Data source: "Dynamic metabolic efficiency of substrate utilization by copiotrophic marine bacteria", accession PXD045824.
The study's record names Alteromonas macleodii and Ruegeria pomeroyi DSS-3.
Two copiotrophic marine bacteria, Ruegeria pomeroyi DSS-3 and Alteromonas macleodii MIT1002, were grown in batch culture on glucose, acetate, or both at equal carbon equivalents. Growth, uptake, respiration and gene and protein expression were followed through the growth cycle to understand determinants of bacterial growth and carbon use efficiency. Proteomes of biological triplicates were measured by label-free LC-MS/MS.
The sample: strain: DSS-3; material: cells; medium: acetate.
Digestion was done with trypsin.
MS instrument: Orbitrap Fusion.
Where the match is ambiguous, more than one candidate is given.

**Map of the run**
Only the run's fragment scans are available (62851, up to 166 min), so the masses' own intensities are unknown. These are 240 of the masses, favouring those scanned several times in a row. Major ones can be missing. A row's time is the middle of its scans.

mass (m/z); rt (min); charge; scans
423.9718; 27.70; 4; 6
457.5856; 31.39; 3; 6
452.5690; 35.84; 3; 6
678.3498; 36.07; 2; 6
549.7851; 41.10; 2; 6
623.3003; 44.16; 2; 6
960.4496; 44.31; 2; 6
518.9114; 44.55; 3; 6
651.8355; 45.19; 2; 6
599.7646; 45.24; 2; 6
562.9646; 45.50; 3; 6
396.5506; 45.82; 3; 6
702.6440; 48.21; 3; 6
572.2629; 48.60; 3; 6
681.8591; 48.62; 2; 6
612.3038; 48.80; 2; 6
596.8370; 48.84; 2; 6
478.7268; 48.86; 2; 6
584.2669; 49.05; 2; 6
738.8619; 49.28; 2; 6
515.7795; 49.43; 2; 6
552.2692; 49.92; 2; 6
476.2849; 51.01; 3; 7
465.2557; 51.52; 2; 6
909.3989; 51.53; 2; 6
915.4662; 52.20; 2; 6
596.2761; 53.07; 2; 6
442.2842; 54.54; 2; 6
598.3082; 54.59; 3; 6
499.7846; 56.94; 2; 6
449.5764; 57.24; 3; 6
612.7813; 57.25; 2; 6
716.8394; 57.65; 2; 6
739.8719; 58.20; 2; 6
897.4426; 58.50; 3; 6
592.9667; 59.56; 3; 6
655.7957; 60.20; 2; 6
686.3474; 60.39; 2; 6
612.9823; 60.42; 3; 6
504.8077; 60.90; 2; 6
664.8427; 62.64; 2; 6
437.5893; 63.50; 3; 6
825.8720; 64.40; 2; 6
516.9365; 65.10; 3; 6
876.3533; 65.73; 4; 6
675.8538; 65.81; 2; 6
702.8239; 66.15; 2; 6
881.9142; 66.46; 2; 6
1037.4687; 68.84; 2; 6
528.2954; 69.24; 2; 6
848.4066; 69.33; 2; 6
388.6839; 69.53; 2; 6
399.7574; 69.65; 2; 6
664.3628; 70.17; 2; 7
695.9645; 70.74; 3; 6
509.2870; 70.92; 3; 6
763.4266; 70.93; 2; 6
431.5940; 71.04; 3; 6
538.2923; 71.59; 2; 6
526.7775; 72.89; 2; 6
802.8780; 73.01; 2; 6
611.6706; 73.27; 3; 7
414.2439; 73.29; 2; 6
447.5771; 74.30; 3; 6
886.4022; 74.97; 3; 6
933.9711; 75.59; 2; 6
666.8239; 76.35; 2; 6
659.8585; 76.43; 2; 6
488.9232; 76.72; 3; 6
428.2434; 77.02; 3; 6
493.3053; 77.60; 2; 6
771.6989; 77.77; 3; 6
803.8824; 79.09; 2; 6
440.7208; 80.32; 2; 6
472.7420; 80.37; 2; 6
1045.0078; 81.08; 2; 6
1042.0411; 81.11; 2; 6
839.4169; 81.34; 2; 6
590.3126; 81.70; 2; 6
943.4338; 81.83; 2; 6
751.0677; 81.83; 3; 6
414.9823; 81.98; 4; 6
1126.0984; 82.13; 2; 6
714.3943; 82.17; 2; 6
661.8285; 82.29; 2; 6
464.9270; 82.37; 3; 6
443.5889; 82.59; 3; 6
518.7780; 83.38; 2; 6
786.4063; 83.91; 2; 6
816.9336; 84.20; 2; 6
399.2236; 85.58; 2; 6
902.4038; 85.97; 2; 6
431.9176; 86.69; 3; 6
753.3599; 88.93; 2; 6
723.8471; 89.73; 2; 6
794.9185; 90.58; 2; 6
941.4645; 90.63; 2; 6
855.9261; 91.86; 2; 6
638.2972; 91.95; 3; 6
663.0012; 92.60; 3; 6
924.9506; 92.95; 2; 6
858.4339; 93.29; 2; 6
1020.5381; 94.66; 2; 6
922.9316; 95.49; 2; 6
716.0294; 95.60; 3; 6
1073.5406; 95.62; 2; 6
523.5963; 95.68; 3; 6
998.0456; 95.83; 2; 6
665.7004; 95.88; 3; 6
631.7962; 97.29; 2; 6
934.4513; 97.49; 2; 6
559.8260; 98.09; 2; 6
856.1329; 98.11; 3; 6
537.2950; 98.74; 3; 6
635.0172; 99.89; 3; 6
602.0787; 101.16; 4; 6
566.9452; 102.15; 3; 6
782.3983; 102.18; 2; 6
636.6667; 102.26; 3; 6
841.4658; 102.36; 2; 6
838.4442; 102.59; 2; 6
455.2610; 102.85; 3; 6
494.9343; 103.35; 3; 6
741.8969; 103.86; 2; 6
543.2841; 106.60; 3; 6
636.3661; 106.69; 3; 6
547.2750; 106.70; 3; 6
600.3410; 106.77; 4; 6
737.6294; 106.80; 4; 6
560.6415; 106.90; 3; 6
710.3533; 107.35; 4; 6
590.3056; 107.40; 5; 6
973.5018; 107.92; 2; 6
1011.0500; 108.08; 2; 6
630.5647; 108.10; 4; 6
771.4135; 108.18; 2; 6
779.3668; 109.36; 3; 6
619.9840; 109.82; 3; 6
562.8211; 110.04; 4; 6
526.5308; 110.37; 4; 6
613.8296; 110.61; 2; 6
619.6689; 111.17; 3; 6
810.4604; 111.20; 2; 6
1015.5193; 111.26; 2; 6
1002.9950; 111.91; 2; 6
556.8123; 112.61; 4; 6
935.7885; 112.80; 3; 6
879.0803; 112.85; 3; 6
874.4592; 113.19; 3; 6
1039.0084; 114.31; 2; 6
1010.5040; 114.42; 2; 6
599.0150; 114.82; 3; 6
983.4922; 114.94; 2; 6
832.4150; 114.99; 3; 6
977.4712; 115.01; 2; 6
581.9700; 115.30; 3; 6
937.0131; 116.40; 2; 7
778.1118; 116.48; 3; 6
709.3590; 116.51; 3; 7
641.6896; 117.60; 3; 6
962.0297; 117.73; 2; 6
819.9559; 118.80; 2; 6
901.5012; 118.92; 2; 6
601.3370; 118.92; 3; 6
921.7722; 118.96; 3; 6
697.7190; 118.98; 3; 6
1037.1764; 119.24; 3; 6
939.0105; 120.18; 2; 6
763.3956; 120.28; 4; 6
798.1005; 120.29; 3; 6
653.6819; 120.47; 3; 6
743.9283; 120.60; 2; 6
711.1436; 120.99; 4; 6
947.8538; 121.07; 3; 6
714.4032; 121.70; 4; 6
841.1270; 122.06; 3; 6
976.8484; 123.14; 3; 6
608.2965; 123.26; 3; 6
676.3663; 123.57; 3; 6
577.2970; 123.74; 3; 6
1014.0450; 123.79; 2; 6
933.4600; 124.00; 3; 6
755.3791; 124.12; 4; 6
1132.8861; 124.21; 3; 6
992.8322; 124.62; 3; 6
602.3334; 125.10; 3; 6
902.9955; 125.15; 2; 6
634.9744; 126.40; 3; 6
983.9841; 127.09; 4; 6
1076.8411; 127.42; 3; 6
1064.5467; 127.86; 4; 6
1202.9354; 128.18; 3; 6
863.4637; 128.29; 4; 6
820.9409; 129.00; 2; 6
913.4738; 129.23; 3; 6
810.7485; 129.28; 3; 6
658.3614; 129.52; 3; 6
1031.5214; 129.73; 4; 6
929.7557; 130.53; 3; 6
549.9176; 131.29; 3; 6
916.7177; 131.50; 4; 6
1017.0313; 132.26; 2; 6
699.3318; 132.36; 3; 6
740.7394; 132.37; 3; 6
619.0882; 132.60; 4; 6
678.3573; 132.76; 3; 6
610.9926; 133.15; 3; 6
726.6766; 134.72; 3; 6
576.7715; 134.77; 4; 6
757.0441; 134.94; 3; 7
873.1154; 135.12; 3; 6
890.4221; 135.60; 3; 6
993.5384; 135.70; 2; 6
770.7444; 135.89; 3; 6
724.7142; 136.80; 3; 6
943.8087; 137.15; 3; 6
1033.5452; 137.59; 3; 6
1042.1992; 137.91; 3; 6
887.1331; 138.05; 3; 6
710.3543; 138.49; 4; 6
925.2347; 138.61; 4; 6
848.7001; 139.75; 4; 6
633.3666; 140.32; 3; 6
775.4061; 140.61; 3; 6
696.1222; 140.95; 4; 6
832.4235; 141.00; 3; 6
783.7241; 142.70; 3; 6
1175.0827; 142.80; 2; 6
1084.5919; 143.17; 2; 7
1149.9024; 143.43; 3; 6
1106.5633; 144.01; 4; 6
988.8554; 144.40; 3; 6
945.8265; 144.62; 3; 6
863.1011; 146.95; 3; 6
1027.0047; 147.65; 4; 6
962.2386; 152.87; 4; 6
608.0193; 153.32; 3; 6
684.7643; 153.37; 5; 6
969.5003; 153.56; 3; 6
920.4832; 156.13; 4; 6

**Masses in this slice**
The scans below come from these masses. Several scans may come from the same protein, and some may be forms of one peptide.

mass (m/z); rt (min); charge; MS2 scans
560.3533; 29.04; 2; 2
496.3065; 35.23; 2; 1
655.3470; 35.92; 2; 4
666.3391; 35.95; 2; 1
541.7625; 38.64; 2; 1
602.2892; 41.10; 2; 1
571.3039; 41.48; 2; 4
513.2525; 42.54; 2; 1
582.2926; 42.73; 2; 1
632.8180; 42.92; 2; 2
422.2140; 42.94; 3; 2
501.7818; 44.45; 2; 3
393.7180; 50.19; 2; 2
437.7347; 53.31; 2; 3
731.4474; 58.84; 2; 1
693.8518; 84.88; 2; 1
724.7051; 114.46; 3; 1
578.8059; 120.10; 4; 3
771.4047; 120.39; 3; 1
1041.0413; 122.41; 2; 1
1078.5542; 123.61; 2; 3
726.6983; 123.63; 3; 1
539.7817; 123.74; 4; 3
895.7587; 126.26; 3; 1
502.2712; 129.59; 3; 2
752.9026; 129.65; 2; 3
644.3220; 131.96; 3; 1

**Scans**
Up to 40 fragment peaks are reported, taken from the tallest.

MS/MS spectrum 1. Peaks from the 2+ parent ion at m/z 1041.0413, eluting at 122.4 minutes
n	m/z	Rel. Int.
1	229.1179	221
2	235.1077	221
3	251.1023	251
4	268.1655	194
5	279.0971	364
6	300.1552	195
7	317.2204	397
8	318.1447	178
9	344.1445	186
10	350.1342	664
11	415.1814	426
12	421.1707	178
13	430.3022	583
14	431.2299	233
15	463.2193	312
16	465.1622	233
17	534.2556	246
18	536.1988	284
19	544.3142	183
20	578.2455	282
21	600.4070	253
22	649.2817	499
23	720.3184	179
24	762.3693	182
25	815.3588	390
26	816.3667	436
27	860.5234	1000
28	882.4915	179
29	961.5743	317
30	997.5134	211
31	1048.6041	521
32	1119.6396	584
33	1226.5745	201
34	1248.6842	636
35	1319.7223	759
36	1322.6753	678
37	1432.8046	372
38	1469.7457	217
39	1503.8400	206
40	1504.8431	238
Best candidate: ADIDYALAEASTPYGIIGIK
Posterior probability: 99%
Protein: Small ribosomal subunit protein uS3 (rpsC, Q5LW56)
What each peak is: 317.2204: y3; 430.3022: y4; 600.4070: y6; 860.5234: y8; 961.5743: y9; 1048.6041: y10; 1119.6396: y11; 1248.6842: y12; 1319.7223: y13; 1432.8046: y14; 1503.8400: y15; 300.1552: b3; 415.1814: b4; 578.2455: b5; 649.2817: b6; 762.3693: b7; 229.1179: internal DI; 235.1077: internal YA; 251.1023: internal DY-CO; 279.0971: internal DY; 318.1447: internal PYG; 344.1445: internal DID; 350.1342: internal DYA; 431.2299: internal PYGI; 463.2193: internal IDYA; 544.3142: internal PYGII; 1504.8431: y15 M+1

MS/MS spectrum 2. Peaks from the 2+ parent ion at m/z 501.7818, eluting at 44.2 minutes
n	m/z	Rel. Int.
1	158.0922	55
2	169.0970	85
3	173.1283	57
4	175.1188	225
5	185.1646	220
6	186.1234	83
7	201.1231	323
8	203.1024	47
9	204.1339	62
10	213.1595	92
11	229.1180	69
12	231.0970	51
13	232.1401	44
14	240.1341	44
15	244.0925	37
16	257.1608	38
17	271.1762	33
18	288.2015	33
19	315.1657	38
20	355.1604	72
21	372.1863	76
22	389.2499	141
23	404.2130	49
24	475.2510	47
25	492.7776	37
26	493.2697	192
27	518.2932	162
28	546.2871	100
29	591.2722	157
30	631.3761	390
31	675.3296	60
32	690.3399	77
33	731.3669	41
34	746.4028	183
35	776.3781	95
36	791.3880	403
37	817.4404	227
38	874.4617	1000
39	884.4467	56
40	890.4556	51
Best candidate: KGADIETLR
Posterior probability: 99%
Protein: Small ribosomal subunit protein uS3 (rpsC, Q5LW56)
What each peak is: 175.1188: y1; 288.2015: y2; 389.2499: y3; 518.2932: y4; 631.3761: y5; 746.4028: y6; 817.4404: y7; 874.4617: y8; 186.1234: b2; 257.1608: b3; 372.1863: b4; 158.0922: y1-NH3; 271.1762: y2-NH3; 169.0970: b2-NH3; 240.1341: b3-NH3; 355.1604: b4-NH3; 492.7776: precursor-H2O++; 493.2697: precursor-NH3++; 201.1231: internal DI-CO; 203.1024: internal ET-CO; 229.1180: internal DI; 231.0970: internal ET; 244.0925: internal GAD

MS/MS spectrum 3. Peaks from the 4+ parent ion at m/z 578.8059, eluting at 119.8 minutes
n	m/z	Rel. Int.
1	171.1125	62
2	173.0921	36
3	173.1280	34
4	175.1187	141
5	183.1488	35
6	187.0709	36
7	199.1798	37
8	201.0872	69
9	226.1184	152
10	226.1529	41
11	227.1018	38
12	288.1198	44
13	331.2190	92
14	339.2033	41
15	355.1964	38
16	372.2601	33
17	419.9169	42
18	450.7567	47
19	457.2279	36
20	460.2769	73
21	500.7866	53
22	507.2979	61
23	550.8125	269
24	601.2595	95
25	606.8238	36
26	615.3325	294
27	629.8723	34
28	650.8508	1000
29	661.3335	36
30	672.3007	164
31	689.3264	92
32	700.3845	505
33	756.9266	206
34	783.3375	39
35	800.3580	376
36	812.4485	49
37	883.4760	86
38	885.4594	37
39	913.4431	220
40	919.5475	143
Best candidate: KPEMDAQLVAESIAQQLERR
Posterior probability: 99%
Protein: Small ribosomal subunit protein uS3 (rpsC, Q5LW56)
What each peak is: 175.1187: y1; 331.2190: y2; 450.7567: y7++; 507.2979: y8++; 550.8125: y9++; 615.3325: y10++; 650.8508: y11++; 700.3845: y12++; 756.9266: y13++; 226.1529: b2; 355.1964: b3; 601.2595: b5; 672.3007: b6; 800.3580: b7; 913.4431: b8; 457.2279: b8++; 883.4760: y7-NH3; 606.8238: y10-NH3++; 783.3375: b7-NH3; 171.1125: internal VA; 173.0921: internal AE-CO; 187.0709: internal DA; 201.0872: internal AE; 227.1018: internal PE; 288.1198: internal AES

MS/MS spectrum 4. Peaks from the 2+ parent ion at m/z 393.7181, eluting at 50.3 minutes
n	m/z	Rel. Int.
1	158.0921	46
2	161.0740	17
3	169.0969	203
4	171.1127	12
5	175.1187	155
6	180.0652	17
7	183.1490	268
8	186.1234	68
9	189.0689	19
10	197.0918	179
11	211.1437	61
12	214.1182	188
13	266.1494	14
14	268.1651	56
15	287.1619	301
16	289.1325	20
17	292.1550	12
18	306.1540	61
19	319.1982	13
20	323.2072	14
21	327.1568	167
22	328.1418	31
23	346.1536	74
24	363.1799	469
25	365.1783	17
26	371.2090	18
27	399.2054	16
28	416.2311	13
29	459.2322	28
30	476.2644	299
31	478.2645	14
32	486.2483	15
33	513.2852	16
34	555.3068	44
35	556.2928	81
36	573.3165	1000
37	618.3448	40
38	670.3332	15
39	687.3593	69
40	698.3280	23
Best candidate: VNPIGMR
Posterior probability: 99%
Protein: Small ribosomal subunit protein uS3 (rpsC, Q5LW56)
What each peak is: 175.1187: y1; 363.1799: y3; 476.2644: y4; 573.3165: y5; 287.1619: y5++; 687.3593: y6; 214.1182: b2; 158.0921: y1-NH3; 289.1325: y2-NH3; 346.1536: y3-NH3; 556.2928: y5-NH3; 670.3332: y6-NH3; 197.0918: b2-NH3; 186.1234: a2; 161.0740: internal GM-CO; 171.1127: internal IG; 183.1490: internal PI-CO; 189.0689: internal GM; 211.1437: internal PI; 268.1651: internal PIG; 399.2054: internal PIGM

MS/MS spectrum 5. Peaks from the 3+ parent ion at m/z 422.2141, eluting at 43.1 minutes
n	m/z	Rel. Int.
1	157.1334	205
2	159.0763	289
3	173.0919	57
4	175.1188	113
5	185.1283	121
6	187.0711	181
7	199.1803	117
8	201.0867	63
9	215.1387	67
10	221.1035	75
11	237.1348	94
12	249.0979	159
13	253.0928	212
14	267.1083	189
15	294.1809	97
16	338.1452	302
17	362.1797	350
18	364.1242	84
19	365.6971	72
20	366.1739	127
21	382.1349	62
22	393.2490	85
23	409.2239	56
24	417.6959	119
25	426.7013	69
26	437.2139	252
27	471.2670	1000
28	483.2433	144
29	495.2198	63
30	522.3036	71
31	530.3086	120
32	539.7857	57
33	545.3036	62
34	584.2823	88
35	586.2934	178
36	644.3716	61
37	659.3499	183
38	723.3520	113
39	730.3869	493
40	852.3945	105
Best candidate: GEILEHDPQAR
Posterior probability: 99%
Protein: Small ribosomal subunit protein uS3 (rpsC, Q5LW56)
What each peak is: 175.1188: y1; 471.2670: y4; 586.2934: y5; 723.3520: y6; 362.1797: y6++; 852.3945: y7; 426.7013: y7++; 483.2433: y8++; 539.7857: y9++; 187.0711: b2; 417.6959: y7-H2O++; 159.0763: a2; 249.0979: internal EH-H2O; 253.0928: internal HD; 267.1083: internal EH; 364.1242: internal EHD-H2O; 382.1349: internal EHD; 495.2198: internal LEHD
Apparently also in the isolation window: IAEHVFK, charge 2, m/z 422.24; its peaks: 185.1283: b2; 294.1809: y2; 393.2490: y3; 530.3086: y4; 659.3499: y5; 730.3869: y6

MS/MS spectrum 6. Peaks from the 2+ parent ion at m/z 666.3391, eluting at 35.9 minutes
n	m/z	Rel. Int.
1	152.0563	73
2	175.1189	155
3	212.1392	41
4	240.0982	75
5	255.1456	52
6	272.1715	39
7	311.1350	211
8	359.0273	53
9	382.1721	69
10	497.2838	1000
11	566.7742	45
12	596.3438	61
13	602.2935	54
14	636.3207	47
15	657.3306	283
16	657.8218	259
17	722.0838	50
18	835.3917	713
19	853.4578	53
Best candidate: KAQELQDGPAPR plus a sodium ion in place of a proton (+21.982 Da), site not determined
Posterior probability: 90%
Protein: Small ribosomal subunit protein uS3 (rpsC, Q5LW56)
What each peak is: 175.1189: y1; 272.1715: y2; 497.2838: y5; 853.4578: y8; 566.7742: y10++; 602.2935: y11++; 835.3917: b7; 255.1456: y2-NH3; 657.3306: precursor-H2O++; 657.8218: precursor-NH3++

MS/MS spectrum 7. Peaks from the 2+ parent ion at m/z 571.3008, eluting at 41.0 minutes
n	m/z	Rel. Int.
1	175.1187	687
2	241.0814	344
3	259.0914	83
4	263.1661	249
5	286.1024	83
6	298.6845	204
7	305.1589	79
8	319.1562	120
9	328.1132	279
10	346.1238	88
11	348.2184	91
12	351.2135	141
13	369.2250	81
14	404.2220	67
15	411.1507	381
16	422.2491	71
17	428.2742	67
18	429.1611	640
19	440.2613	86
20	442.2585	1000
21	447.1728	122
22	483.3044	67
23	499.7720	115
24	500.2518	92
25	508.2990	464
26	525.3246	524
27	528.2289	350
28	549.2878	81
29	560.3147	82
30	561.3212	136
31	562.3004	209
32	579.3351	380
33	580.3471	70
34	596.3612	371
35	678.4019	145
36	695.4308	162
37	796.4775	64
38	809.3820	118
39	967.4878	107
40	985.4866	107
Best candidate: [+42.0106]-TDSTVAPPRR
Posterior probability: 99%
Protein: Adenylate/guanylate cyclase (SPO3450, Q5LMW2)
What each peak is: 175.1187: y1; 428.2742: y3; 525.3246: y4; 596.3612: y5; 298.6845: y5++; 695.4308: y6; 348.2184: y6++; 796.4775: y7; 442.2585: y8++; 499.7720: y9++; 259.0914: b2; 346.1238: b3; 447.1728: b4; 967.4878: b9; 508.2990: y4-NH3; 579.3351: y5-NH3; 678.4019: y6-NH3; 241.0814: b2-H2O; 328.1132: b3-H2O; 429.1611: b4-H2O; 528.2289: b5-H2O; 562.3004: precursor-H2O++; 351.2135: internal PPR; 422.2491: internal APPR

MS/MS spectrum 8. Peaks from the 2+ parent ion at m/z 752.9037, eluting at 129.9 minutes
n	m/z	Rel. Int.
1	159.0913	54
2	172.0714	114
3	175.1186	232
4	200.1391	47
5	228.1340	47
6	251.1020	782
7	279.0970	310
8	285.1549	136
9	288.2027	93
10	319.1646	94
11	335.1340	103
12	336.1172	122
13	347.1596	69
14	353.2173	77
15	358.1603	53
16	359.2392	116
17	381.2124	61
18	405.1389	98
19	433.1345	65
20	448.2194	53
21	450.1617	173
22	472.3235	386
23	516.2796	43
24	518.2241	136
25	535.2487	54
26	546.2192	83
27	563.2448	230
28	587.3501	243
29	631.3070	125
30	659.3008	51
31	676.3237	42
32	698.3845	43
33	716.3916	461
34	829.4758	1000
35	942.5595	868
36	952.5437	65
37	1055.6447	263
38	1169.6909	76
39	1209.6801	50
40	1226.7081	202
Best candidate: DYGNLLLEDLAIR
Posterior probability: 99%
Protein: Small ribosomal subunit protein uS3 (rpsC, Q5LW56)
What each peak is: 175.1186: y1; 288.2027: y2; 359.2392: y3; 472.3235: y4; 587.3501: y5; 716.3916: y6; 829.4758: y7; 942.5595: y8; 1055.6447: y9; 1169.6909: y10; 1226.7081: y11; 279.0970: b2; 336.1172: b3; 450.1617: b4; 563.2448: b5; 676.3237: b6; 698.3845: y6-H2O; 1209.6801: y11-NH3; 433.1345: b4-NH3; 546.2192: b5-NH3; 659.3008: b6-NH3; 251.1020: a2; 535.2487: a5; 172.0714: internal GN; 200.1391: internal NL-CO; 228.1340: internal NL; 285.1549: internal GNL; 335.1340: internal YGN; 358.1603: internal LED; 448.2194: internal YGNL

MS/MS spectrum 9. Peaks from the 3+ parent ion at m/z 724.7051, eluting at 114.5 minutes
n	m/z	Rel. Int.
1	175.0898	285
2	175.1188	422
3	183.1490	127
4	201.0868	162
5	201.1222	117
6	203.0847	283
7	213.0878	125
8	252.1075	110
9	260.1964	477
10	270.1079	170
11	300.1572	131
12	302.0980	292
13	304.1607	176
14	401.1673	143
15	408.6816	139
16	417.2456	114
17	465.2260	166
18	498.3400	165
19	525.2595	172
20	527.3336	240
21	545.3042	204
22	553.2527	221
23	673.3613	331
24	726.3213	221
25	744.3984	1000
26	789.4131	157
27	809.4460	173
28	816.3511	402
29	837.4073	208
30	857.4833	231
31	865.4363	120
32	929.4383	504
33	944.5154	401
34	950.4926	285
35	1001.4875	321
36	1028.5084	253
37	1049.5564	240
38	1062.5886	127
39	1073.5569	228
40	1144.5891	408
Best candidate: KPEM[+15.9949]DAQLVAESIAQQLER
Posterior probability: 99%
Protein: Small ribosomal subunit protein uS3 (rpsC, Q5LW56)
What each peak is: 175.1188: y1; 304.1607: y2; 417.2456: y3; 545.3042: y4; 673.3613: y5; 744.3984: y6; 857.4833: y7; 944.5154: y8; 1073.5569: y9; 1144.5891: y10; 816.3511: b7; 408.6816: b7++; 929.4383: b8; 465.2260: b8++; 1028.5084: b9; 865.4363: b8-CH4SO; 201.0868: internal AE; 201.1222: internal SI; 300.1572: internal VAE
Apparently also in the isolation window: DGEVVLIDEFTGR, charge 2, m/z 725.36; its peaks: 302.0980: b3; 401.1673: b4; 837.4073: y7; 950.4926: y8; 1049.5564: y9

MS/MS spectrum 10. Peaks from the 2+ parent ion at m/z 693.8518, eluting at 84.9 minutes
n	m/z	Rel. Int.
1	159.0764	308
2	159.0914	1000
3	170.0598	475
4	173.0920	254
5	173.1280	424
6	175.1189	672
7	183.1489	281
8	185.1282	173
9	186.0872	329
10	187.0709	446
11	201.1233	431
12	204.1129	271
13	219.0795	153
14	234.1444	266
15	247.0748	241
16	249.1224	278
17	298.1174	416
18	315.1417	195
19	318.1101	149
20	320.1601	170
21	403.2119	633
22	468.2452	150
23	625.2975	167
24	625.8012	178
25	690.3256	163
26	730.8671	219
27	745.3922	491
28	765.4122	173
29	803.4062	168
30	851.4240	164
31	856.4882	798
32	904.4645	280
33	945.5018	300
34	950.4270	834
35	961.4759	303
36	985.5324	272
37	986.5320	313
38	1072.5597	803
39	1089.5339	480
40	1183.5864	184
Best candidate: WQSEPIAELSAR
Posterior probability: 90%
Protein: Adenylate/guanylate cyclase (SPO3450, Q5LMW2)
What each peak is: 175.1189: y1; 856.4882: y8; 985.5324: y9; 1072.5597: y10; 315.1417: b2; 1183.5864: y11-NH3; 298.1174: b2-NH3; 159.0914: imm. W; 986.5320: y9 M+1

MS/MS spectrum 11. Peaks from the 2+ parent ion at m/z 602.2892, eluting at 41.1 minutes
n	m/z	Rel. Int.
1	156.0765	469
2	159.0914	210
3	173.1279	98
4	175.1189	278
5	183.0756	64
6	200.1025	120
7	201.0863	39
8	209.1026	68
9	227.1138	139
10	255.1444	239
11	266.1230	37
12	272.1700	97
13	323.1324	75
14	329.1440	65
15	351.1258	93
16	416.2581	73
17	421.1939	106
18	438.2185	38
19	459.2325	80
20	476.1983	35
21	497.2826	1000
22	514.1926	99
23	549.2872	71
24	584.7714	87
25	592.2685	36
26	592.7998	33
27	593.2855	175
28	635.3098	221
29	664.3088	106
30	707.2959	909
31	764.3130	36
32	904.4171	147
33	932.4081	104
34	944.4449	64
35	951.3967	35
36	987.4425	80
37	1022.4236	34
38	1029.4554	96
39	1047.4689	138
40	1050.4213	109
Compared with scan 6, this peptide measures about 128.10 Da lighter. The peaks in common include that scan's y1, y2 and y5. Shifted by that mass: scan 6's b7 to 707.2959 (b6 here).
Best candidate: AQELQDGPAPR with a sodium ion in place of a proton (+21.982 Da) (unlocalised)
Posterior probability: 90%
Protein: Small ribosomal subunit protein uS3 (rpsC, Q5LW56)
What each peak is: 175.1189: y1; 272.1700: y2; 497.2826: y5; 200.1025: b2; 351.1258: b3; 592.2685: b5; 707.2959: b6; 764.3130: b7; 932.4081: b9; 1029.4554: b10; 255.1444: y2-NH3; 987.4425: y9-NH3; 183.0756: b2-NH3; 323.1324: a3; 904.4171: a9; 593.2855: precursor-H2O++

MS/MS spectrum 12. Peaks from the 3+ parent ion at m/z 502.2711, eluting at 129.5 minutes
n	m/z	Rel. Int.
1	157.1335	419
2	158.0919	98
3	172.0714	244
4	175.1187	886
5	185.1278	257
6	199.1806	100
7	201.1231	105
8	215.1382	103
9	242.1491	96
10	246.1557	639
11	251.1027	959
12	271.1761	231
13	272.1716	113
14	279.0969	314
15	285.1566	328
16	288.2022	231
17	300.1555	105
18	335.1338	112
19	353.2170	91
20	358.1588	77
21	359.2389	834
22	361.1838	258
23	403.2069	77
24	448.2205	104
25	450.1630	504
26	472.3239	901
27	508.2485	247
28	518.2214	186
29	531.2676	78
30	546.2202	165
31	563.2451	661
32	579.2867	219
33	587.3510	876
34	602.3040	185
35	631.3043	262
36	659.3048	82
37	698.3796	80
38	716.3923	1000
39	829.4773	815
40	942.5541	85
The same neutral mass as scan 8, at another charge and at about the same time. Shared peaks include scan 8's y1, y2, y3, y4, y5, y6, y7 and y8.
Best candidate: DYGNLLLEDLAIR
Posterior probability: 99%
Protein: Small ribosomal subunit protein uS3 (rpsC, Q5LW56)
What each peak is: 175.1187: y1; 288.2022: y2; 359.2389: y3; 472.3239: y4; 587.3510: y5; 716.3923: y6; 829.4773: y7; 942.5541: y8; 279.0969: b2; 450.1630: b4; 563.2451: b5; 158.0919: y1-NH3; 271.1761: y2-NH3; 698.3796: y6-H2O; 546.2202: b5-NH3; 659.3048: b6-NH3; 251.1027: a2; 157.1335: internal LA-CO; 172.0714: internal GN; 185.1278: internal LA; 285.1566: internal GNL; 300.1555: internal DLA; 335.1338: internal YGN; 358.1588: internal LED; 448.2205: internal YGNL

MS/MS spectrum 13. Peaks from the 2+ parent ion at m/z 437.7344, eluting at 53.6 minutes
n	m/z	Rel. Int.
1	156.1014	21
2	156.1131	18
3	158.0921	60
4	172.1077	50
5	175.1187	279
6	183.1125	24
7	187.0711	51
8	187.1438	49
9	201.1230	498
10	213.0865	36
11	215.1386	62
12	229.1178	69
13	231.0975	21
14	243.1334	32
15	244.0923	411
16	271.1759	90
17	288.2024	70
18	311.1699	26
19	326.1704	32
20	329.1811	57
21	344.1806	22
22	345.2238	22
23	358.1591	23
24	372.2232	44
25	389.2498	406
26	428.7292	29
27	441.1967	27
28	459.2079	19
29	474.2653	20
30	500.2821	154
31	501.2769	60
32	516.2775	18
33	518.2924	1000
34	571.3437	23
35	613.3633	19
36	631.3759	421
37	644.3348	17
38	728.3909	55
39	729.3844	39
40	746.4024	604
Against scan 2, this peptide measures about 128.09 Da lighter. The peaks in common include scan 2's y1, y2, y3, y4, y5 and y6. Shifted by that mass: scan 2's b4 to 244.0923 (b3 here).
Best candidate: GADIETLR
Posterior probability: 99%
Protein: Small ribosomal subunit protein uS3 (rpsC, Q5LW56)
What each peak is: 175.1187: y1; 288.2024: y2; 389.2498: y3; 518.2924: y4; 631.3759: y5; 746.4024: y6; 244.0923: b3; 158.0921: y1-NH3; 271.1759: y2-NH3; 372.2232: y3-NH3; 500.2821: y4-H2O; 613.3633: y5-H2O; 728.3909: y6-H2O; 428.7292: precursor-H2O++; 187.0711: internal AD; 187.1438: internal TL-CO; 201.1230: internal DI-CO; 213.0865: internal ET-H2O; 215.1386: internal TL; 229.1178: internal DI; 231.0975: internal ET; 243.1334: internal IE; 326.1704: internal IET-H2O; 344.1806: internal IET; 358.1591: internal DIE; 459.2079: internal DIET

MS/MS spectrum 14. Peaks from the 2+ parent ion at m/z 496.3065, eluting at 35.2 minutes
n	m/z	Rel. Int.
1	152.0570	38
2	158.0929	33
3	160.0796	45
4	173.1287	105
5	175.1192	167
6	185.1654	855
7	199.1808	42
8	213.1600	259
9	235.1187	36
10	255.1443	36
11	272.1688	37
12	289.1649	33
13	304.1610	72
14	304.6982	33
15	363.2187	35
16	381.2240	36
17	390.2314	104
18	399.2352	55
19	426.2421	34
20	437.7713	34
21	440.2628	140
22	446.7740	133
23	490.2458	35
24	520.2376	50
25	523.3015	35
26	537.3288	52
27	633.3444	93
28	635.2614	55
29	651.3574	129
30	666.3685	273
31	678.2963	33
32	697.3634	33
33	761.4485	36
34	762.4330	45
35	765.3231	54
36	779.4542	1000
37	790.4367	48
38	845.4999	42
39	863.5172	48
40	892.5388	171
Best candidate: VIIERPHK
Posterior probability: 99%
Protein: Small ribosomal subunit protein uS3 (rpsC, Q5LW56)
What each peak is: 381.2240: y3; 537.3288: y4; 666.3685: y5; 779.4542: y6; 390.2314: y6++; 892.5388: y7; 446.7740: y7++; 213.1600: b2; 845.4999: b7; 761.4485: y6-H2O; 762.4330: y6-NH3; 437.7713: y7-H2O++; 185.1654: a2; 235.1187: internal PH; 399.2352: internal IER

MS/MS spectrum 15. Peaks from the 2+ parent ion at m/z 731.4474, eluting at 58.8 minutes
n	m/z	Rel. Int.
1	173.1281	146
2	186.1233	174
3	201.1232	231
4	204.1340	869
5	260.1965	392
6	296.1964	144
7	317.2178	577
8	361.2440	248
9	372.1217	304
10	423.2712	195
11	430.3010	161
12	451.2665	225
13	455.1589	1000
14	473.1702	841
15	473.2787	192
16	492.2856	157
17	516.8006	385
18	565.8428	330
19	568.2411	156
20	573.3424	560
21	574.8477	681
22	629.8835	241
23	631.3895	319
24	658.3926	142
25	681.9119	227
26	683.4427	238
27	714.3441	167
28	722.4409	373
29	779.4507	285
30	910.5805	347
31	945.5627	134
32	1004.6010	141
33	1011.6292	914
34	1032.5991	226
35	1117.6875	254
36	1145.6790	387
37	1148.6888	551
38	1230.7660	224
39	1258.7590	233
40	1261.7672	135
Best candidate: VTIHTARPGVIIGK
Posterior probability: 99%
Protein: Small ribosomal subunit protein uS3 (rpsC, Q5LW56)
What each peak is: 204.1340: y2; 317.2178: y3; 430.3010: y4; 683.4427: y7; 910.5805: y9; 1011.6292: y10; 1148.6888: y11; 574.8477: y11++; 1261.7672: y12; 631.3895: y12++; 681.9119: y13++; 201.1232: b2; 451.2665: b4; 779.4507: b7; 1032.5991: b10; 516.8006: b10++; 1145.6790: b11; 573.3424: b11++; 1258.7590: b12; 629.8835: b12++; 658.3926: b13++; 186.1233: y2-H2O; 565.8428: y11-H2O++; 296.1964: b3-H2O; 173.1281: a2; 423.2712: a4; 1004.6010: a10; 1117.6875: a11; 1230.7660: a12; 722.4409: precursor-H2O++

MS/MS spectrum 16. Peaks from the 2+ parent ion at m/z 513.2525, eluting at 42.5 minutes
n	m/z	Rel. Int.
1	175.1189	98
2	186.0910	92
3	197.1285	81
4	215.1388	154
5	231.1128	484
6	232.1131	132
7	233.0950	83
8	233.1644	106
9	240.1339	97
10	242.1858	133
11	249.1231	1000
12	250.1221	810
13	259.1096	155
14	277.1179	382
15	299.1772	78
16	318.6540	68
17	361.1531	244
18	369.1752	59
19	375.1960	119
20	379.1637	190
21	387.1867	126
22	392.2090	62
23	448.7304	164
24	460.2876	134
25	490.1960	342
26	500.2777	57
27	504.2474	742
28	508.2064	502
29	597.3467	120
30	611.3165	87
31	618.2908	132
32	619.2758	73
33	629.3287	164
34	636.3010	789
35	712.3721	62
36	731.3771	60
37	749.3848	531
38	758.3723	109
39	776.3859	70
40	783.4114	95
Best candidate: EFIKEECK
Posterior probability: 99%
Protein: Small ribosomal subunit protein uS3 (rpsC, Q5LW56)
What each peak is: 250.1221: y2; 379.1637: y3; 508.2064: y4; 636.3010: y5; 318.6540: y5++; 749.3848: y6; 375.1960: y6++; 448.7304: y7++; 277.1179: b2; 776.3859: b6; 232.1131: y2-H2O; 233.0950: y2-NH3; 361.1531: y3-H2O; 490.1960: y4-H2O; 618.2908: y5-H2O; 619.2758: y5-NH3; 731.3771: y6-H2O; 259.1096: b2-H2O; 629.3287: b5-H2O; 758.3723: b6-H2O; 249.1231: a2; 504.2474: precursor-H2O++; 242.1858: internal IK; 369.1752: internal KEE-H2O; 387.1867: internal KEE

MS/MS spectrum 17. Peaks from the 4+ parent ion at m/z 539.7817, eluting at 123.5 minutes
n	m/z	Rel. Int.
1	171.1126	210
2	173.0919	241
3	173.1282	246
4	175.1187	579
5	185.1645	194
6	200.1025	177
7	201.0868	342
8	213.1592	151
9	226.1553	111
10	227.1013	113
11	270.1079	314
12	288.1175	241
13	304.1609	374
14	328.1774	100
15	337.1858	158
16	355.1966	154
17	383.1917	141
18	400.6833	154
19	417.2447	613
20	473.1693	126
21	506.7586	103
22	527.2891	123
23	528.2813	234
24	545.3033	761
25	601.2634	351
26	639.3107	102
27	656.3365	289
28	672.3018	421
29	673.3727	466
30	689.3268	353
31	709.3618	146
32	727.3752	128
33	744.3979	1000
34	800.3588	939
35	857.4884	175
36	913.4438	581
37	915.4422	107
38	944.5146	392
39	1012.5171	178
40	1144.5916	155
Compared with scan 9, this peptide measures about 16.00 Da lighter. The peaks in common include scan 9's y1, y2, y3, y4, y6, y7, y8 and y10. Moved by the same mass, divided by the ion's charge: scan 9's b7 to 800.3588, b7++ to 400.6833, b8 to 913.4438, b9 to 1012.5171.
Best candidate: KPEMDAQLVAESIAQQLER
Posterior probability: 99%
Protein: Small ribosomal subunit protein uS3 (rpsC, Q5LW56)
What each peak is: 175.1187: y1; 304.1609: y2; 417.2447: y3; 545.3033: y4; 337.1858: y5++; 744.3979: y6; 857.4884: y7; 944.5146: y8; 1144.5916: y10; 226.1553: b2; 355.1966: b3; 601.2634: b5; 672.3018: b6; 800.3588: b7; 400.6833: b7++; 913.4438: b8; 1012.5171: b9; 506.7586: b9++; 527.2891: y4-H2O; 528.2813: y4-NH3; 656.3365: y5-NH3; 328.1774: y5-H2O++; 727.3752: y6-NH3; 171.1126: internal VA; 173.0919: internal AE-CO; 185.1645: internal LV-CO; 200.1025: internal AQ; 201.0868: internal AE; 213.1592: internal LV; 227.1013: internal PE; 270.1079: internal AES-H2O; 288.1175: internal AES; 473.1693: internal PEMD

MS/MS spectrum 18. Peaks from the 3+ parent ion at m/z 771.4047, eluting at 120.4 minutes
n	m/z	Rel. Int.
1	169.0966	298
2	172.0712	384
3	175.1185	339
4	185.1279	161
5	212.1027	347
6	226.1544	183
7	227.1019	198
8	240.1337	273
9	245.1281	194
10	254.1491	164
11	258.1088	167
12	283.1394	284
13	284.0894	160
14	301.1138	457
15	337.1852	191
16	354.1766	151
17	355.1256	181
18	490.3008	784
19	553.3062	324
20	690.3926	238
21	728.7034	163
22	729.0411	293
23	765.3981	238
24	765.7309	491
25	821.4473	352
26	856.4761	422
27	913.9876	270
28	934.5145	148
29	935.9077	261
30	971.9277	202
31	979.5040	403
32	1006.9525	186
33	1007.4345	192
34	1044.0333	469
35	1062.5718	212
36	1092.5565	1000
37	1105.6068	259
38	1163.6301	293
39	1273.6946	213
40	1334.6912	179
Best candidate: KPEMDAQLVAESIAQQLERR
Posterior probability: 90%
Protein: Small ribosomal subunit protein uS3 (rpsC, Q5LW56)
What each peak is: 175.1185: y1; 856.4761: y15++; 913.9876: y16++; 979.5040: y17++; 1044.0333: y18++; 1092.5565: y19++; 728.7034: y19+++; 226.1544: b2; 337.1852: b3-H2O; 169.0966: b3-H2O++; 765.3981: precursor-H2O+++; 765.7309: precursor-NH3+++; 729.0411: y19+++ M+1

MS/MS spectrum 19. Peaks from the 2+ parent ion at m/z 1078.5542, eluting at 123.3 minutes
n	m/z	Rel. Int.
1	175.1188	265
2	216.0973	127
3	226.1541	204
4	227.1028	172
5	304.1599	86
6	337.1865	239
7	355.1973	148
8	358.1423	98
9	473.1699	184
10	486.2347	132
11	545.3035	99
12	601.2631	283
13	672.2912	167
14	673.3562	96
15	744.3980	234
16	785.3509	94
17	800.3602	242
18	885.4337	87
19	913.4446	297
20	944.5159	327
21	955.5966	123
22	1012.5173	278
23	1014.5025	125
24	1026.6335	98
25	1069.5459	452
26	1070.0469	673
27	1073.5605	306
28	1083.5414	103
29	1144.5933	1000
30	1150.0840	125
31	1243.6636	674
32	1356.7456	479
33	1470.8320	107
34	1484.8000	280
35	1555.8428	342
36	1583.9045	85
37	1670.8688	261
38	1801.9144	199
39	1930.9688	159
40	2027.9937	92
Same neutral mass as scan 17, at another charge and at about the same time. The peaks in common include scan 17's b8, b9, y1, y2, y4, y6, y8 and y10.
Best candidate: KPEMDAQLVAESIAQQLER
Posterior probability: 99%
Protein: Small ribosomal subunit protein uS3 (rpsC, Q5LW56)
What each peak is: 175.1188: y1; 304.1599: y2; 545.3035: y4; 673.3562: y5; 744.3980: y6; 944.5159: y8; 1073.5605: y9; 1144.5933: y10; 1243.6636: y11; 1356.7456: y12; 1484.8000: y13; 1555.8428: y14; 1670.8688: y15; 1801.9144: y16; 1930.9688: y17; 2027.9937: y18; 1014.5025: y18++; 226.1541: b2; 355.1973: b3; 486.2347: b4; 601.2631: b5; 800.3602: b7; 913.4446: b8; 1012.5173: b9; 1083.5414: b10; 337.1865: b3-H2O; 1069.5459: precursor-H2O++; 1070.0469: precursor-NH3++; 227.1028: internal PE; 358.1423: internal PEM; 473.1699: internal PEMD

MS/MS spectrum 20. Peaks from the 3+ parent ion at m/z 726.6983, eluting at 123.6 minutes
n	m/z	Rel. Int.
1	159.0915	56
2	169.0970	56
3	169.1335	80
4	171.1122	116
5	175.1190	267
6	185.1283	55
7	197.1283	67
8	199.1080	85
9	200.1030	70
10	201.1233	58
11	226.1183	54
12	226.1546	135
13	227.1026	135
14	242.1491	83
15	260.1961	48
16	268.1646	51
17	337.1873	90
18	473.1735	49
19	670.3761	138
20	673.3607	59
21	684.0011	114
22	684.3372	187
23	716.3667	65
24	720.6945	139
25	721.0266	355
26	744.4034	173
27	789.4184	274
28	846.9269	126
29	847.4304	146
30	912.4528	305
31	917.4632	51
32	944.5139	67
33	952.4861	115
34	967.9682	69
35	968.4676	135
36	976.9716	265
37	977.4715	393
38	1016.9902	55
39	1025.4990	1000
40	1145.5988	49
Against scan 17, the neutral mass is about 21.98 Da heavier. The peaks in common include scan 17's b2, y1, y5++, y6 and y8.
Best candidate: KPEMDAQLVAESIAQQLER, carrying a sodium ion in place of a proton (+21.982 Da) at an undetermined site
Posterior probability: 90%
Protein: Small ribosomal subunit protein uS3 (rpsC, Q5LW56)
What each peak is: 175.1190: y1; 673.3607: y5; 337.1873: y5++; 744.4034: y6; 944.5139: y8; 789.4184: y14++; 846.9269: y15++; 912.4528: y16++; 976.9716: y17++; 1025.4990: y18++; 684.0011: y18+++; 226.1546: b2; 967.9682: y17-H2O++; 968.4676: y17-NH3++; 1016.9902: y18-NH3++; 169.0970: b3-H2O++; 720.6945: precursor-H2O+++; 721.0266: precursor-NH3+++; 171.1122: internal VA; 185.1283: internal IA; 199.1080: internal PE-CO; 200.1030: internal AQ; 201.1233: internal SI; 227.1026: internal PE; 242.1491: internal QL; 473.1735: internal PEMD; 684.3372: y18+++ M+1; 847.4304: y15++ M+1; 977.4715: y17++ M+1

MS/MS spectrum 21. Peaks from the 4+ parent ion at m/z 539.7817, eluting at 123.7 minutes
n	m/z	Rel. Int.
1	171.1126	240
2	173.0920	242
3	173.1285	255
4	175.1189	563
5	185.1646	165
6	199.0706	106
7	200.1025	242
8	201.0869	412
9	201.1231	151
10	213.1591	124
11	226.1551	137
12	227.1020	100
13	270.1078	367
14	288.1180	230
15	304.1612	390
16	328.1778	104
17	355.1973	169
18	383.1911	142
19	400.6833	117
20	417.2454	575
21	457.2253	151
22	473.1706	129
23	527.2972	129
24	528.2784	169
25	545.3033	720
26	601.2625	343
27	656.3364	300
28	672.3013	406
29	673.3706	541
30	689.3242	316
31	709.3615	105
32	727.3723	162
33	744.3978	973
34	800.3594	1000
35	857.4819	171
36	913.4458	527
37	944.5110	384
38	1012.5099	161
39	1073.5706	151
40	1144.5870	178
Same precursor as scan 17 and at about the same time. The peaks in common include scan 17's y1, y2, y3, y4, y6, y7, y8 and y10.
Best candidate: KPEMDAQLVAESIAQQLER
Posterior probability: 99%
Protein: Small ribosomal subunit protein uS3 (rpsC, Q5LW56)
What each peak is: 175.1189: y1; 304.1612: y2; 417.2454: y3; 545.3033: y4; 744.3978: y6; 857.4819: y7; 944.5110: y8; 1144.5870: y10; 226.1551: b2; 355.1973: b3; 601.2625: b5; 672.3013: b6; 800.3594: b7; 400.6833: b7++; 913.4458: b8; 457.2253: b8++; 1012.5099: b9; 527.2972: y4-H2O; 528.2784: y4-NH3; 656.3364: y5-NH3; 328.1778: y5-H2O++; 727.3723: y6-NH3; 171.1126: internal VA; 173.0920: internal AE-CO; 173.1285: internal SI-CO; 185.1646: internal LV-CO; 200.1025: internal AQ; 201.0869: internal AE; 201.1231: internal SI; 213.1591: internal LV; 227.1020: internal PE; 270.1078: internal AES-H2O; 288.1180: internal AES; 473.1706: internal PEMD

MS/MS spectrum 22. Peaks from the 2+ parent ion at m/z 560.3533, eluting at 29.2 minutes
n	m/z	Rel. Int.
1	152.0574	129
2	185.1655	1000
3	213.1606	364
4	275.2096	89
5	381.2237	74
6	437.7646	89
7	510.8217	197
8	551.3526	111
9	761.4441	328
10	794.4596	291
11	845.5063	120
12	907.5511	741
Compared with scan 14, this peptide measures about 128.09 Da heavier. The peaks in common include that scan's b2 and b7. Moved by the same mass, divided by the ion's charge: scan 14's y5 to 794.4596 (y6 here), y6 to 907.5511 (y7 here), y7++ to 510.8217 (y8++ here).
Best candidate: VIIERPHKK
Posterior probability: 99%
Protein: Small ribosomal subunit protein uS3 (rpsC, Q5LW56)
What each peak is: 275.2096: y2; 794.4596: y6; 907.5511: y7; 510.8217: y8++; 213.1606: b2; 845.5063: b7; 185.1655: a2; 551.3526: precursor-H2O++

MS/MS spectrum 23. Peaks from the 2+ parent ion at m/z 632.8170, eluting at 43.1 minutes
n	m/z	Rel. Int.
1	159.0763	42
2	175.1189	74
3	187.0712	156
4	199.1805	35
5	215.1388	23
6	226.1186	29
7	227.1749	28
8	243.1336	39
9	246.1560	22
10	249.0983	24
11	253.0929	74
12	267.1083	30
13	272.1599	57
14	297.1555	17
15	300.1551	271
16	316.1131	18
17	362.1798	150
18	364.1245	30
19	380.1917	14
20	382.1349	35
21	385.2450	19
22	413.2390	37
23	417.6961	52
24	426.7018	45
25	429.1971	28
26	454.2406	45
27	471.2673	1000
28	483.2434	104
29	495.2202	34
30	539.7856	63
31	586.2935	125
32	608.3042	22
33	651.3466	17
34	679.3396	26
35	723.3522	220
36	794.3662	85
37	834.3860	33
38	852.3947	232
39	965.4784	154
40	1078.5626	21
Same neutral mass as scan 5, in a different charge state and at about the same time. The peaks in common include that scan's y4, y5, y6, y6++, y7, y7++, y8++ and y9++.
Best candidate: GEILEHDPQAR
Posterior probability: 99%
Protein: Small ribosomal subunit protein uS3 (rpsC, Q5LW56)
What each peak is: 175.1189: y1; 246.1560: y2; 471.2673: y4; 586.2935: y5; 723.3522: y6; 362.1798: y6++; 852.3947: y7; 426.7018: y7++; 965.4784: y8; 483.2434: y8++; 1078.5626: y9; 539.7856: y9++; 187.0712: b2; 300.1551: b3; 413.2390: b4; 679.3396: b6; 794.3662: b7; 454.2406: y4-NH3; 834.3860: y7-H2O; 417.6961: y7-H2O++; 159.0763: a2; 272.1599: a3; 385.2450: a4; 651.3466: a6; 199.1805: internal IL-CO; 215.1388: internal EI-CO; 226.1186: internal PQ; 227.1749: internal IL; 243.1336: internal EI; 249.0983: internal EH-H2O; 253.0929: internal HD; 267.1083: internal EH; 297.1555: internal PQA; 364.1245: internal EHD-H2O; 380.1917: internal LEH; 382.1349: internal EHD; 495.2202: internal LEHD

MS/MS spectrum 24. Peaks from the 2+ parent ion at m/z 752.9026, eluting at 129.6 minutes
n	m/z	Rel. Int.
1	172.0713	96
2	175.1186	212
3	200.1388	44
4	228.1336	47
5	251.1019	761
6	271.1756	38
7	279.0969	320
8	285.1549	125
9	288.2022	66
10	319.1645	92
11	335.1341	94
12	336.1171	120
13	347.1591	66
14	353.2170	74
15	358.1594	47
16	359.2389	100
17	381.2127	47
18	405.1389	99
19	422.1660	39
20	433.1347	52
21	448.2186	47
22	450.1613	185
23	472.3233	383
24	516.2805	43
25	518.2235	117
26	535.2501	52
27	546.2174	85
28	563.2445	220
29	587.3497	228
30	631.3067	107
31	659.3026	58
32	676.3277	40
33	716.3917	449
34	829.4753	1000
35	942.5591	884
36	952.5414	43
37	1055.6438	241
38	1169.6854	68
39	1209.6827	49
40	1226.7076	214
The same neutral mass as scan 12, at another charge and at about the same time. The peaks in common include scan 12's y1, y2, y3, y4, y5, y6, y7 and y8.
Best candidate: DYGNLLLEDLAIR
Posterior probability: 99%
Protein: Small ribosomal subunit protein uS3 (rpsC, Q5LW56)
What each peak is: 175.1186: y1; 288.2022: y2; 359.2389: y3; 472.3233: y4; 587.3497: y5; 716.3917: y6; 829.4753: y7; 942.5591: y8; 1055.6438: y9; 1169.6854: y10; 1226.7076: y11; 279.0969: b2; 336.1171: b3; 450.1613: b4; 563.2445: b5; 676.3277: b6; 271.1756: y2-NH3; 1209.6827: y11-NH3; 433.1347: b4-NH3; 546.2174: b5-NH3; 659.3026: b6-NH3; 251.1019: a2; 422.1660: a4; 535.2501: a5; 172.0713: internal GN; 200.1388: internal NL-CO; 228.1336: internal NL; 285.1549: internal GNL; 335.1341: internal YGN; 358.1594: internal LED; 448.2186: internal YGNL

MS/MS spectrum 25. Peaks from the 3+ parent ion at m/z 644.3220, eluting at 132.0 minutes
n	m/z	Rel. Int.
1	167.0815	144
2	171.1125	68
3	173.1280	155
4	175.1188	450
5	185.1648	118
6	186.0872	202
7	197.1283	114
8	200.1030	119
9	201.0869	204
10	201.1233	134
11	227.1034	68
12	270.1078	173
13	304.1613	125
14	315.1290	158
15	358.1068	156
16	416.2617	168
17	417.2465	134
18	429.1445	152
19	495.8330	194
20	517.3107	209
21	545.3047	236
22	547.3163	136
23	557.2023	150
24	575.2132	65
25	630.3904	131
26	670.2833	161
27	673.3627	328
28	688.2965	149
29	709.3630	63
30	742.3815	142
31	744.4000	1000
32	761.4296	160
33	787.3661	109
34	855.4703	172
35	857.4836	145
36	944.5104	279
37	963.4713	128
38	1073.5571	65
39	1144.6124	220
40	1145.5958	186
Against scan 19, the neutral mass is about 225.15 Da lighter. Recurring here: that scan's y1, y2, y4, y5, y6, y8 and y9. Shifted by that mass: scan 19's b7 to 575.2132 (b5 here), b8 to 688.2965 (b6 here), b9 to 787.3661 (b7 here).
Best candidate: EMDAQLVAESIAQQLER
Posterior probability: 99%
Protein: Small ribosomal subunit protein uS3 (rpsC, Q5LW56)
What each peak is: 175.1188: y1; 304.1613: y2; 417.2465: y3; 545.3047: y4; 673.3627: y5; 744.4000: y6; 857.4836: y7; 944.5104: y8; 1073.5571: y9; 575.2132: b5; 688.2965: b6; 787.3661: b7; 358.1068: b3-H2O; 429.1445: b4-H2O; 557.2023: b5-H2O; 670.2833: b6-H2O; 171.1125: internal VA; 173.1280: internal SI-CO; 200.1030: internal AQ; 201.0869: internal AE; 201.1233: internal SI; 315.1290: internal DAQ

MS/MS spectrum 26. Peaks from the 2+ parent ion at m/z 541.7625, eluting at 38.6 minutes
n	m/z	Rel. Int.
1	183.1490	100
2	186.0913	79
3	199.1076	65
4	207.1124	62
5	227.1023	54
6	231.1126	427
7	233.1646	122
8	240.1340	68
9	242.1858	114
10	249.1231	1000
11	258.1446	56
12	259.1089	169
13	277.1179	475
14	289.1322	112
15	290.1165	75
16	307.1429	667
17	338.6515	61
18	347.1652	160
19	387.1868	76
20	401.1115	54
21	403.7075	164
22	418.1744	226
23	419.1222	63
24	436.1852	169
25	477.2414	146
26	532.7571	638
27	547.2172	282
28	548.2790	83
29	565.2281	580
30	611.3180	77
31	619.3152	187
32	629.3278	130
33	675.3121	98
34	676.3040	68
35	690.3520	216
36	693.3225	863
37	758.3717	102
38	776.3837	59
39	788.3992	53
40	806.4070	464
Relative to scan 16, the neutral mass is about 57.02 Da heavier. Recurring here: that scan's b2 and b6. Moved by the same mass, divided by the ion's charge: scan 16's y2 to 307.1429, y3 to 436.1852, y4 to 565.2281, y5 to 693.3225, y5++ to 347.1652.
Best candidate: EFIKEEC[+57.0215]K
Posterior probability: 99%
Protein: Small ribosomal subunit protein uS3 (rpsC, Q5LW56)
What each peak is: 307.1429: y2; 436.1852: y3; 565.2281: y4; 693.3225: y5; 347.1652: y5++; 806.4070: y6; 403.7075: y6++; 477.2414: y7++; 277.1179: b2; 776.3837: b6; 289.1322: y2-H2O; 290.1165: y2-NH3; 418.1744: y3-H2O; 547.2172: y4-H2O; 675.3121: y5-H2O; 338.6515: y5-NH3++; 788.3992: y6-H2O; 259.1089: b2-H2O; 629.3278: b5-H2O; 758.3717: b6-H2O; 249.1231: a2; 532.7571: precursor-H2O++; 240.1340: internal KE-H2O; 242.1858: internal IK; 258.1446: internal KE; 387.1868: internal KEE; 401.1115: internal EEC[+57.0215]-H2O; 419.1222: internal EEC[+57.0215]

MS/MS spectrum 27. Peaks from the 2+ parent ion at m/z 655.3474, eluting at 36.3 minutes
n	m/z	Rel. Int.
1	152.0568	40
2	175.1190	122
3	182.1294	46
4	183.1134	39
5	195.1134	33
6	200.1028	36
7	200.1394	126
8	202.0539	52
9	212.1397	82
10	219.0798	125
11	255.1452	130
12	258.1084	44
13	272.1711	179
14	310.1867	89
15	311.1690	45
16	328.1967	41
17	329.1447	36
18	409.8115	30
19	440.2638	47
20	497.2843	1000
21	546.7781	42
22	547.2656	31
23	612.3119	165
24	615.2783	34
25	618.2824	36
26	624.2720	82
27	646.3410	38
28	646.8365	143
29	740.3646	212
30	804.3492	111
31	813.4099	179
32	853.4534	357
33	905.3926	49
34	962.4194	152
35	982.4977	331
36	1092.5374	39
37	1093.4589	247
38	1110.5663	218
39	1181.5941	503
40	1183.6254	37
Compared with scan 6, this peptide measures about 21.98 Da lighter. Shared peaks include scan 6's y1, y2, y5 and y8. Shifted by that mass: scan 6's b7 to 813.4099.
Best candidate: KAQELQDGPAPR
Posterior probability: 99%
Protein: Small ribosomal subunit protein uS3 (rpsC, Q5LW56)
What each peak is: 175.1190: y1; 272.1711: y2; 440.2638: y4; 497.2843: y5; 612.3119: y6; 740.3646: y7; 853.4534: y8; 982.4977: y9; 1110.5663: y10; 1181.5941: y11; 200.1394: b2; 328.1967: b3; 813.4099: b7; 255.1452: y2-NH3; 1092.5374: y10-H2O; 546.7781: y10-H2O++; 547.2656: y10-NH3++; 182.1294: b2-H2O; 183.1134: b2-NH3; 310.1867: b3-H2O; 311.1690: b3-NH3; 646.3410: precursor-H2O++; 646.8365: precursor-NH3++; 200.1028: internal AQ; 258.1084: internal QE; 329.1447: internal AQE
Apparently also in the isolation window: AM[+15.9949]MGTGEAAGEDR, charge 2, m/z 656.27; its peaks: 219.0798: b2; 618.2824: y6; 804.3492: y8; 905.3926: y9; 962.4194: y10; 1093.4589: y11

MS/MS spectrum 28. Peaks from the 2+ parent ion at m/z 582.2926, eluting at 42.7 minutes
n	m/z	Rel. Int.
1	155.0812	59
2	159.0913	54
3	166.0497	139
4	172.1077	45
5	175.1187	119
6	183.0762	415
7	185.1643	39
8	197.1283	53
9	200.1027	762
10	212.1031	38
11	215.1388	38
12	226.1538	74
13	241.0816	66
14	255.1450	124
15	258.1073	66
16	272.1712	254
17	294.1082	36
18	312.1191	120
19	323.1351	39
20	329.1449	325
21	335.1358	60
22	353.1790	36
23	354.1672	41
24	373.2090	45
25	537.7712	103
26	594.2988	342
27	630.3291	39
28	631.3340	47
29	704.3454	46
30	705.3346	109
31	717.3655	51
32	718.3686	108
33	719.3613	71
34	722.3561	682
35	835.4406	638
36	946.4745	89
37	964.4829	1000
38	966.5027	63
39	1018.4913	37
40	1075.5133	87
Against scan 11, the neutral mass is about 39.99 Da lighter. Recurring here: that scan's b2, y1 and y2.
Best candidate: AQELQD[-18.0106]GPAPR
Posterior probability: 85%
Protein: Small ribosomal subunit protein uS3 (rpsC, Q5LW56)
What each peak is: 175.1187: y1; 272.1712: y2; 594.2988: y6; 722.3561: y7; 835.4406: y8; 964.4829: y9; 200.1027: b2; 329.1449: b3; 255.1450: y2-NH3; 704.3454: y7-H2O; 705.3346: y7-NH3; 946.4745: y9-H2O; 1075.5133: y10-NH3; 537.7712: y10-H2O++; 183.0762: b2-NH3; 312.1191: b3-NH3; 172.1077: a2; 155.0812: internal GP; 258.1073: internal QE; 323.1351: internal D[-18.0106]GPA

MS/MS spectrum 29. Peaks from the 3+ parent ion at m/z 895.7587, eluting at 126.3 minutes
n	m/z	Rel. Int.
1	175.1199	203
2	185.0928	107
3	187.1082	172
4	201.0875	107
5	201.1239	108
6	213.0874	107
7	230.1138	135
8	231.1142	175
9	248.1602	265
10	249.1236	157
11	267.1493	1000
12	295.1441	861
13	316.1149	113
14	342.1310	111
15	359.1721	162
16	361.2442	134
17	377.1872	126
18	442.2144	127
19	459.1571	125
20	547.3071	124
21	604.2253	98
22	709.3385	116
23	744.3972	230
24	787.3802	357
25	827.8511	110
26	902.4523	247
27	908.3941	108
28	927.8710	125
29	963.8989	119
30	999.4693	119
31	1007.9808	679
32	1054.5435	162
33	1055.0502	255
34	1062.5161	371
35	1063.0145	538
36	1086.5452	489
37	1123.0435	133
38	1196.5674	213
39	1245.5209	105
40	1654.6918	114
Best candidate: FFFTQPDEFDFDNRFTQAALTK
Posterior probability: 60%
Protein: Adenylate/guanylate cyclase (SPO3450, Q5LMW2), if the peptide is right
What each peak is: 248.1602: y2; 361.2442: y3; 1007.9808: y17++; 295.1441: b2; 442.2144: b3; 999.4693: y17-NH3++; 267.1493: a2; 185.0928: internal PD-CO; 213.0874: internal PD; 230.1138: internal TQ; 231.1142: internal FT-H2O; 249.1236: internal FT; 342.1310: internal PDE; 604.2253: internal PDEFD

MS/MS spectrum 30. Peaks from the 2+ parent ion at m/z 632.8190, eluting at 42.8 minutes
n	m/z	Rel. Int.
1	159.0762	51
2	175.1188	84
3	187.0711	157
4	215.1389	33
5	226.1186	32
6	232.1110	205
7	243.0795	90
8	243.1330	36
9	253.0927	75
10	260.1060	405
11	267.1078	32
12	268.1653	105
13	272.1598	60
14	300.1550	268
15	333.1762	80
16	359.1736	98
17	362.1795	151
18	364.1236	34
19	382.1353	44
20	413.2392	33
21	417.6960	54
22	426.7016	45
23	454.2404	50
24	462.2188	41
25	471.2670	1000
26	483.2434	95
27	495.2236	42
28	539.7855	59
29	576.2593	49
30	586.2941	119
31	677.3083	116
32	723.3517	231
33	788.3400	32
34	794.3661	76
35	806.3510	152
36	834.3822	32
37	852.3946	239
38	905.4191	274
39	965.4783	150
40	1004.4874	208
Same neutral mass as scan 5, in a different charge state and at about the same time. Shared peaks include scan 5's y4, y5, y6, y6++, y7, y7++, y8++ and y9++.
Best candidate: GEILEHDPQAR
Posterior probability: 99%
Protein: Small ribosomal subunit protein uS3 (rpsC, Q5LW56)
What each peak is: 175.1188: y1; 471.2670: y4; 586.2941: y5; 723.3517: y6; 362.1795: y6++; 852.3946: y7; 426.7016: y7++; 965.4783: y8; 483.2434: y8++; 539.7855: y9++; 187.0711: b2; 300.1550: b3; 413.2392: b4; 794.3661: b7; 454.2404: y4-NH3; 834.3822: y7-H2O; 417.6960: y7-H2O++; 159.0762: a2; 272.1598: a3; 215.1389: internal EI-CO; 226.1186: internal PQ; 243.1330: internal EI; 253.0927: internal HD; 267.1078: internal EH; 364.1236: internal EHD-H2O; 382.1353: internal EHD
Apparently also in the isolation window: VC[+57.0215]VVETNEGEK, charge 2, m/z 632.30; its peaks: 260.1060: b2; 333.1762: y3; 359.1736: b3; 462.2188: y4; 576.2593: y5; 677.3083: y6; 806.3510: y7; 905.4191: y8; 1004.4874: y9

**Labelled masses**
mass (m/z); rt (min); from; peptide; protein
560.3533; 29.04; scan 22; VIIERPHKK; rpsC
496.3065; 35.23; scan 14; VIIERPHK; rpsC
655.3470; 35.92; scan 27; KAQELQDGPAPR; rpsC
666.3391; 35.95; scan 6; KAQELQDGPAPR and a sodium ion in place of a proton (+21.982 Da), position not fixed by the fragments; rpsC
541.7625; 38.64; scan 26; EFIKEEC[+57.0215]K; rpsC
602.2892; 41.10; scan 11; AQELQDGPAPR with a sodium ion in place of a proton (+21.982 Da) (unlocalised); rpsC
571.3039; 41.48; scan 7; [+42.0106]-TDSTVAPPRR; Adenylate/guanylate cyclase (Q5LMW2)
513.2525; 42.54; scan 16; EFIKEECK; rpsC
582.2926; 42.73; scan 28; AQELQD[-18.0106]GPAPR; rpsC
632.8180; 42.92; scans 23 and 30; GEILEHDPQAR; rpsC
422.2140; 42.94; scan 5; GEILEHDPQAR; rpsC
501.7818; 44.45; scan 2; KGADIETLR; rpsC
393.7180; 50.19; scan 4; VNPIGMR; rpsC
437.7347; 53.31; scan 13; GADIETLR; rpsC
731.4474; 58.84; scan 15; VTIHTARPGVIIGK; rpsC
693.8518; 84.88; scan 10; WQSEPIAELSAR; Adenylate/guanylate cyclase (Q5LMW2)
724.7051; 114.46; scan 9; KPEM[+15.9949]DAQLVAESIAQQLER; rpsC
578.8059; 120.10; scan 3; KPEMDAQLVAESIAQQLERR; rpsC
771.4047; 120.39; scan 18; KPEMDAQLVAESIAQQLERR; rpsC
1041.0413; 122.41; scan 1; ADIDYALAEASTPYGIIGIK; rpsC
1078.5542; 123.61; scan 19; KPEMDAQLVAESIAQQLER; rpsC
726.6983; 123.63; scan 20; KPEMDAQLVAESIAQQLER and a sodium ion in place of a proton (+21.982 Da), position not fixed by the fragments; rpsC
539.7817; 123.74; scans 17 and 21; KPEMDAQLVAESIAQQLER; rpsC
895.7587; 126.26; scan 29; FFFTQPDEFDFDNRFTQAALTK (uncertain); Adenylate/guanylate cyclase (Q5LMW2), if the peptide is right
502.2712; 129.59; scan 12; DYGNLLLEDLAIR; rpsC
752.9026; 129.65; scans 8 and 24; DYGNLLLEDLAIR; rpsC
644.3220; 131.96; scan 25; EMDAQLVAESIAQQLER; rpsC

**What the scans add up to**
- Scans 1, 2, 3, 4, 5, 6, 8, 9, 11, 12, 13, 14, 15, 16, 17, 18, 19, 20, 21, 22, 23, 24, 25, 26, 27, 28 and 30: 15 peptides of Small ribosomal subunit protein uS3 (rpsC, Q5LW56). These scans cover residues 5-11, 28-48, 55-63, 66-88, 108-127, 180-199, 205-215 and 218-229 of its 235 residues.
- Scans 7 and 10: 2 peptides of Adenylate/guanylate cyclase (SPO3450, Q5LMW2). These scans cover residues 2-11 and 173-184 of its 458 residues. Scan 29 may belong here too.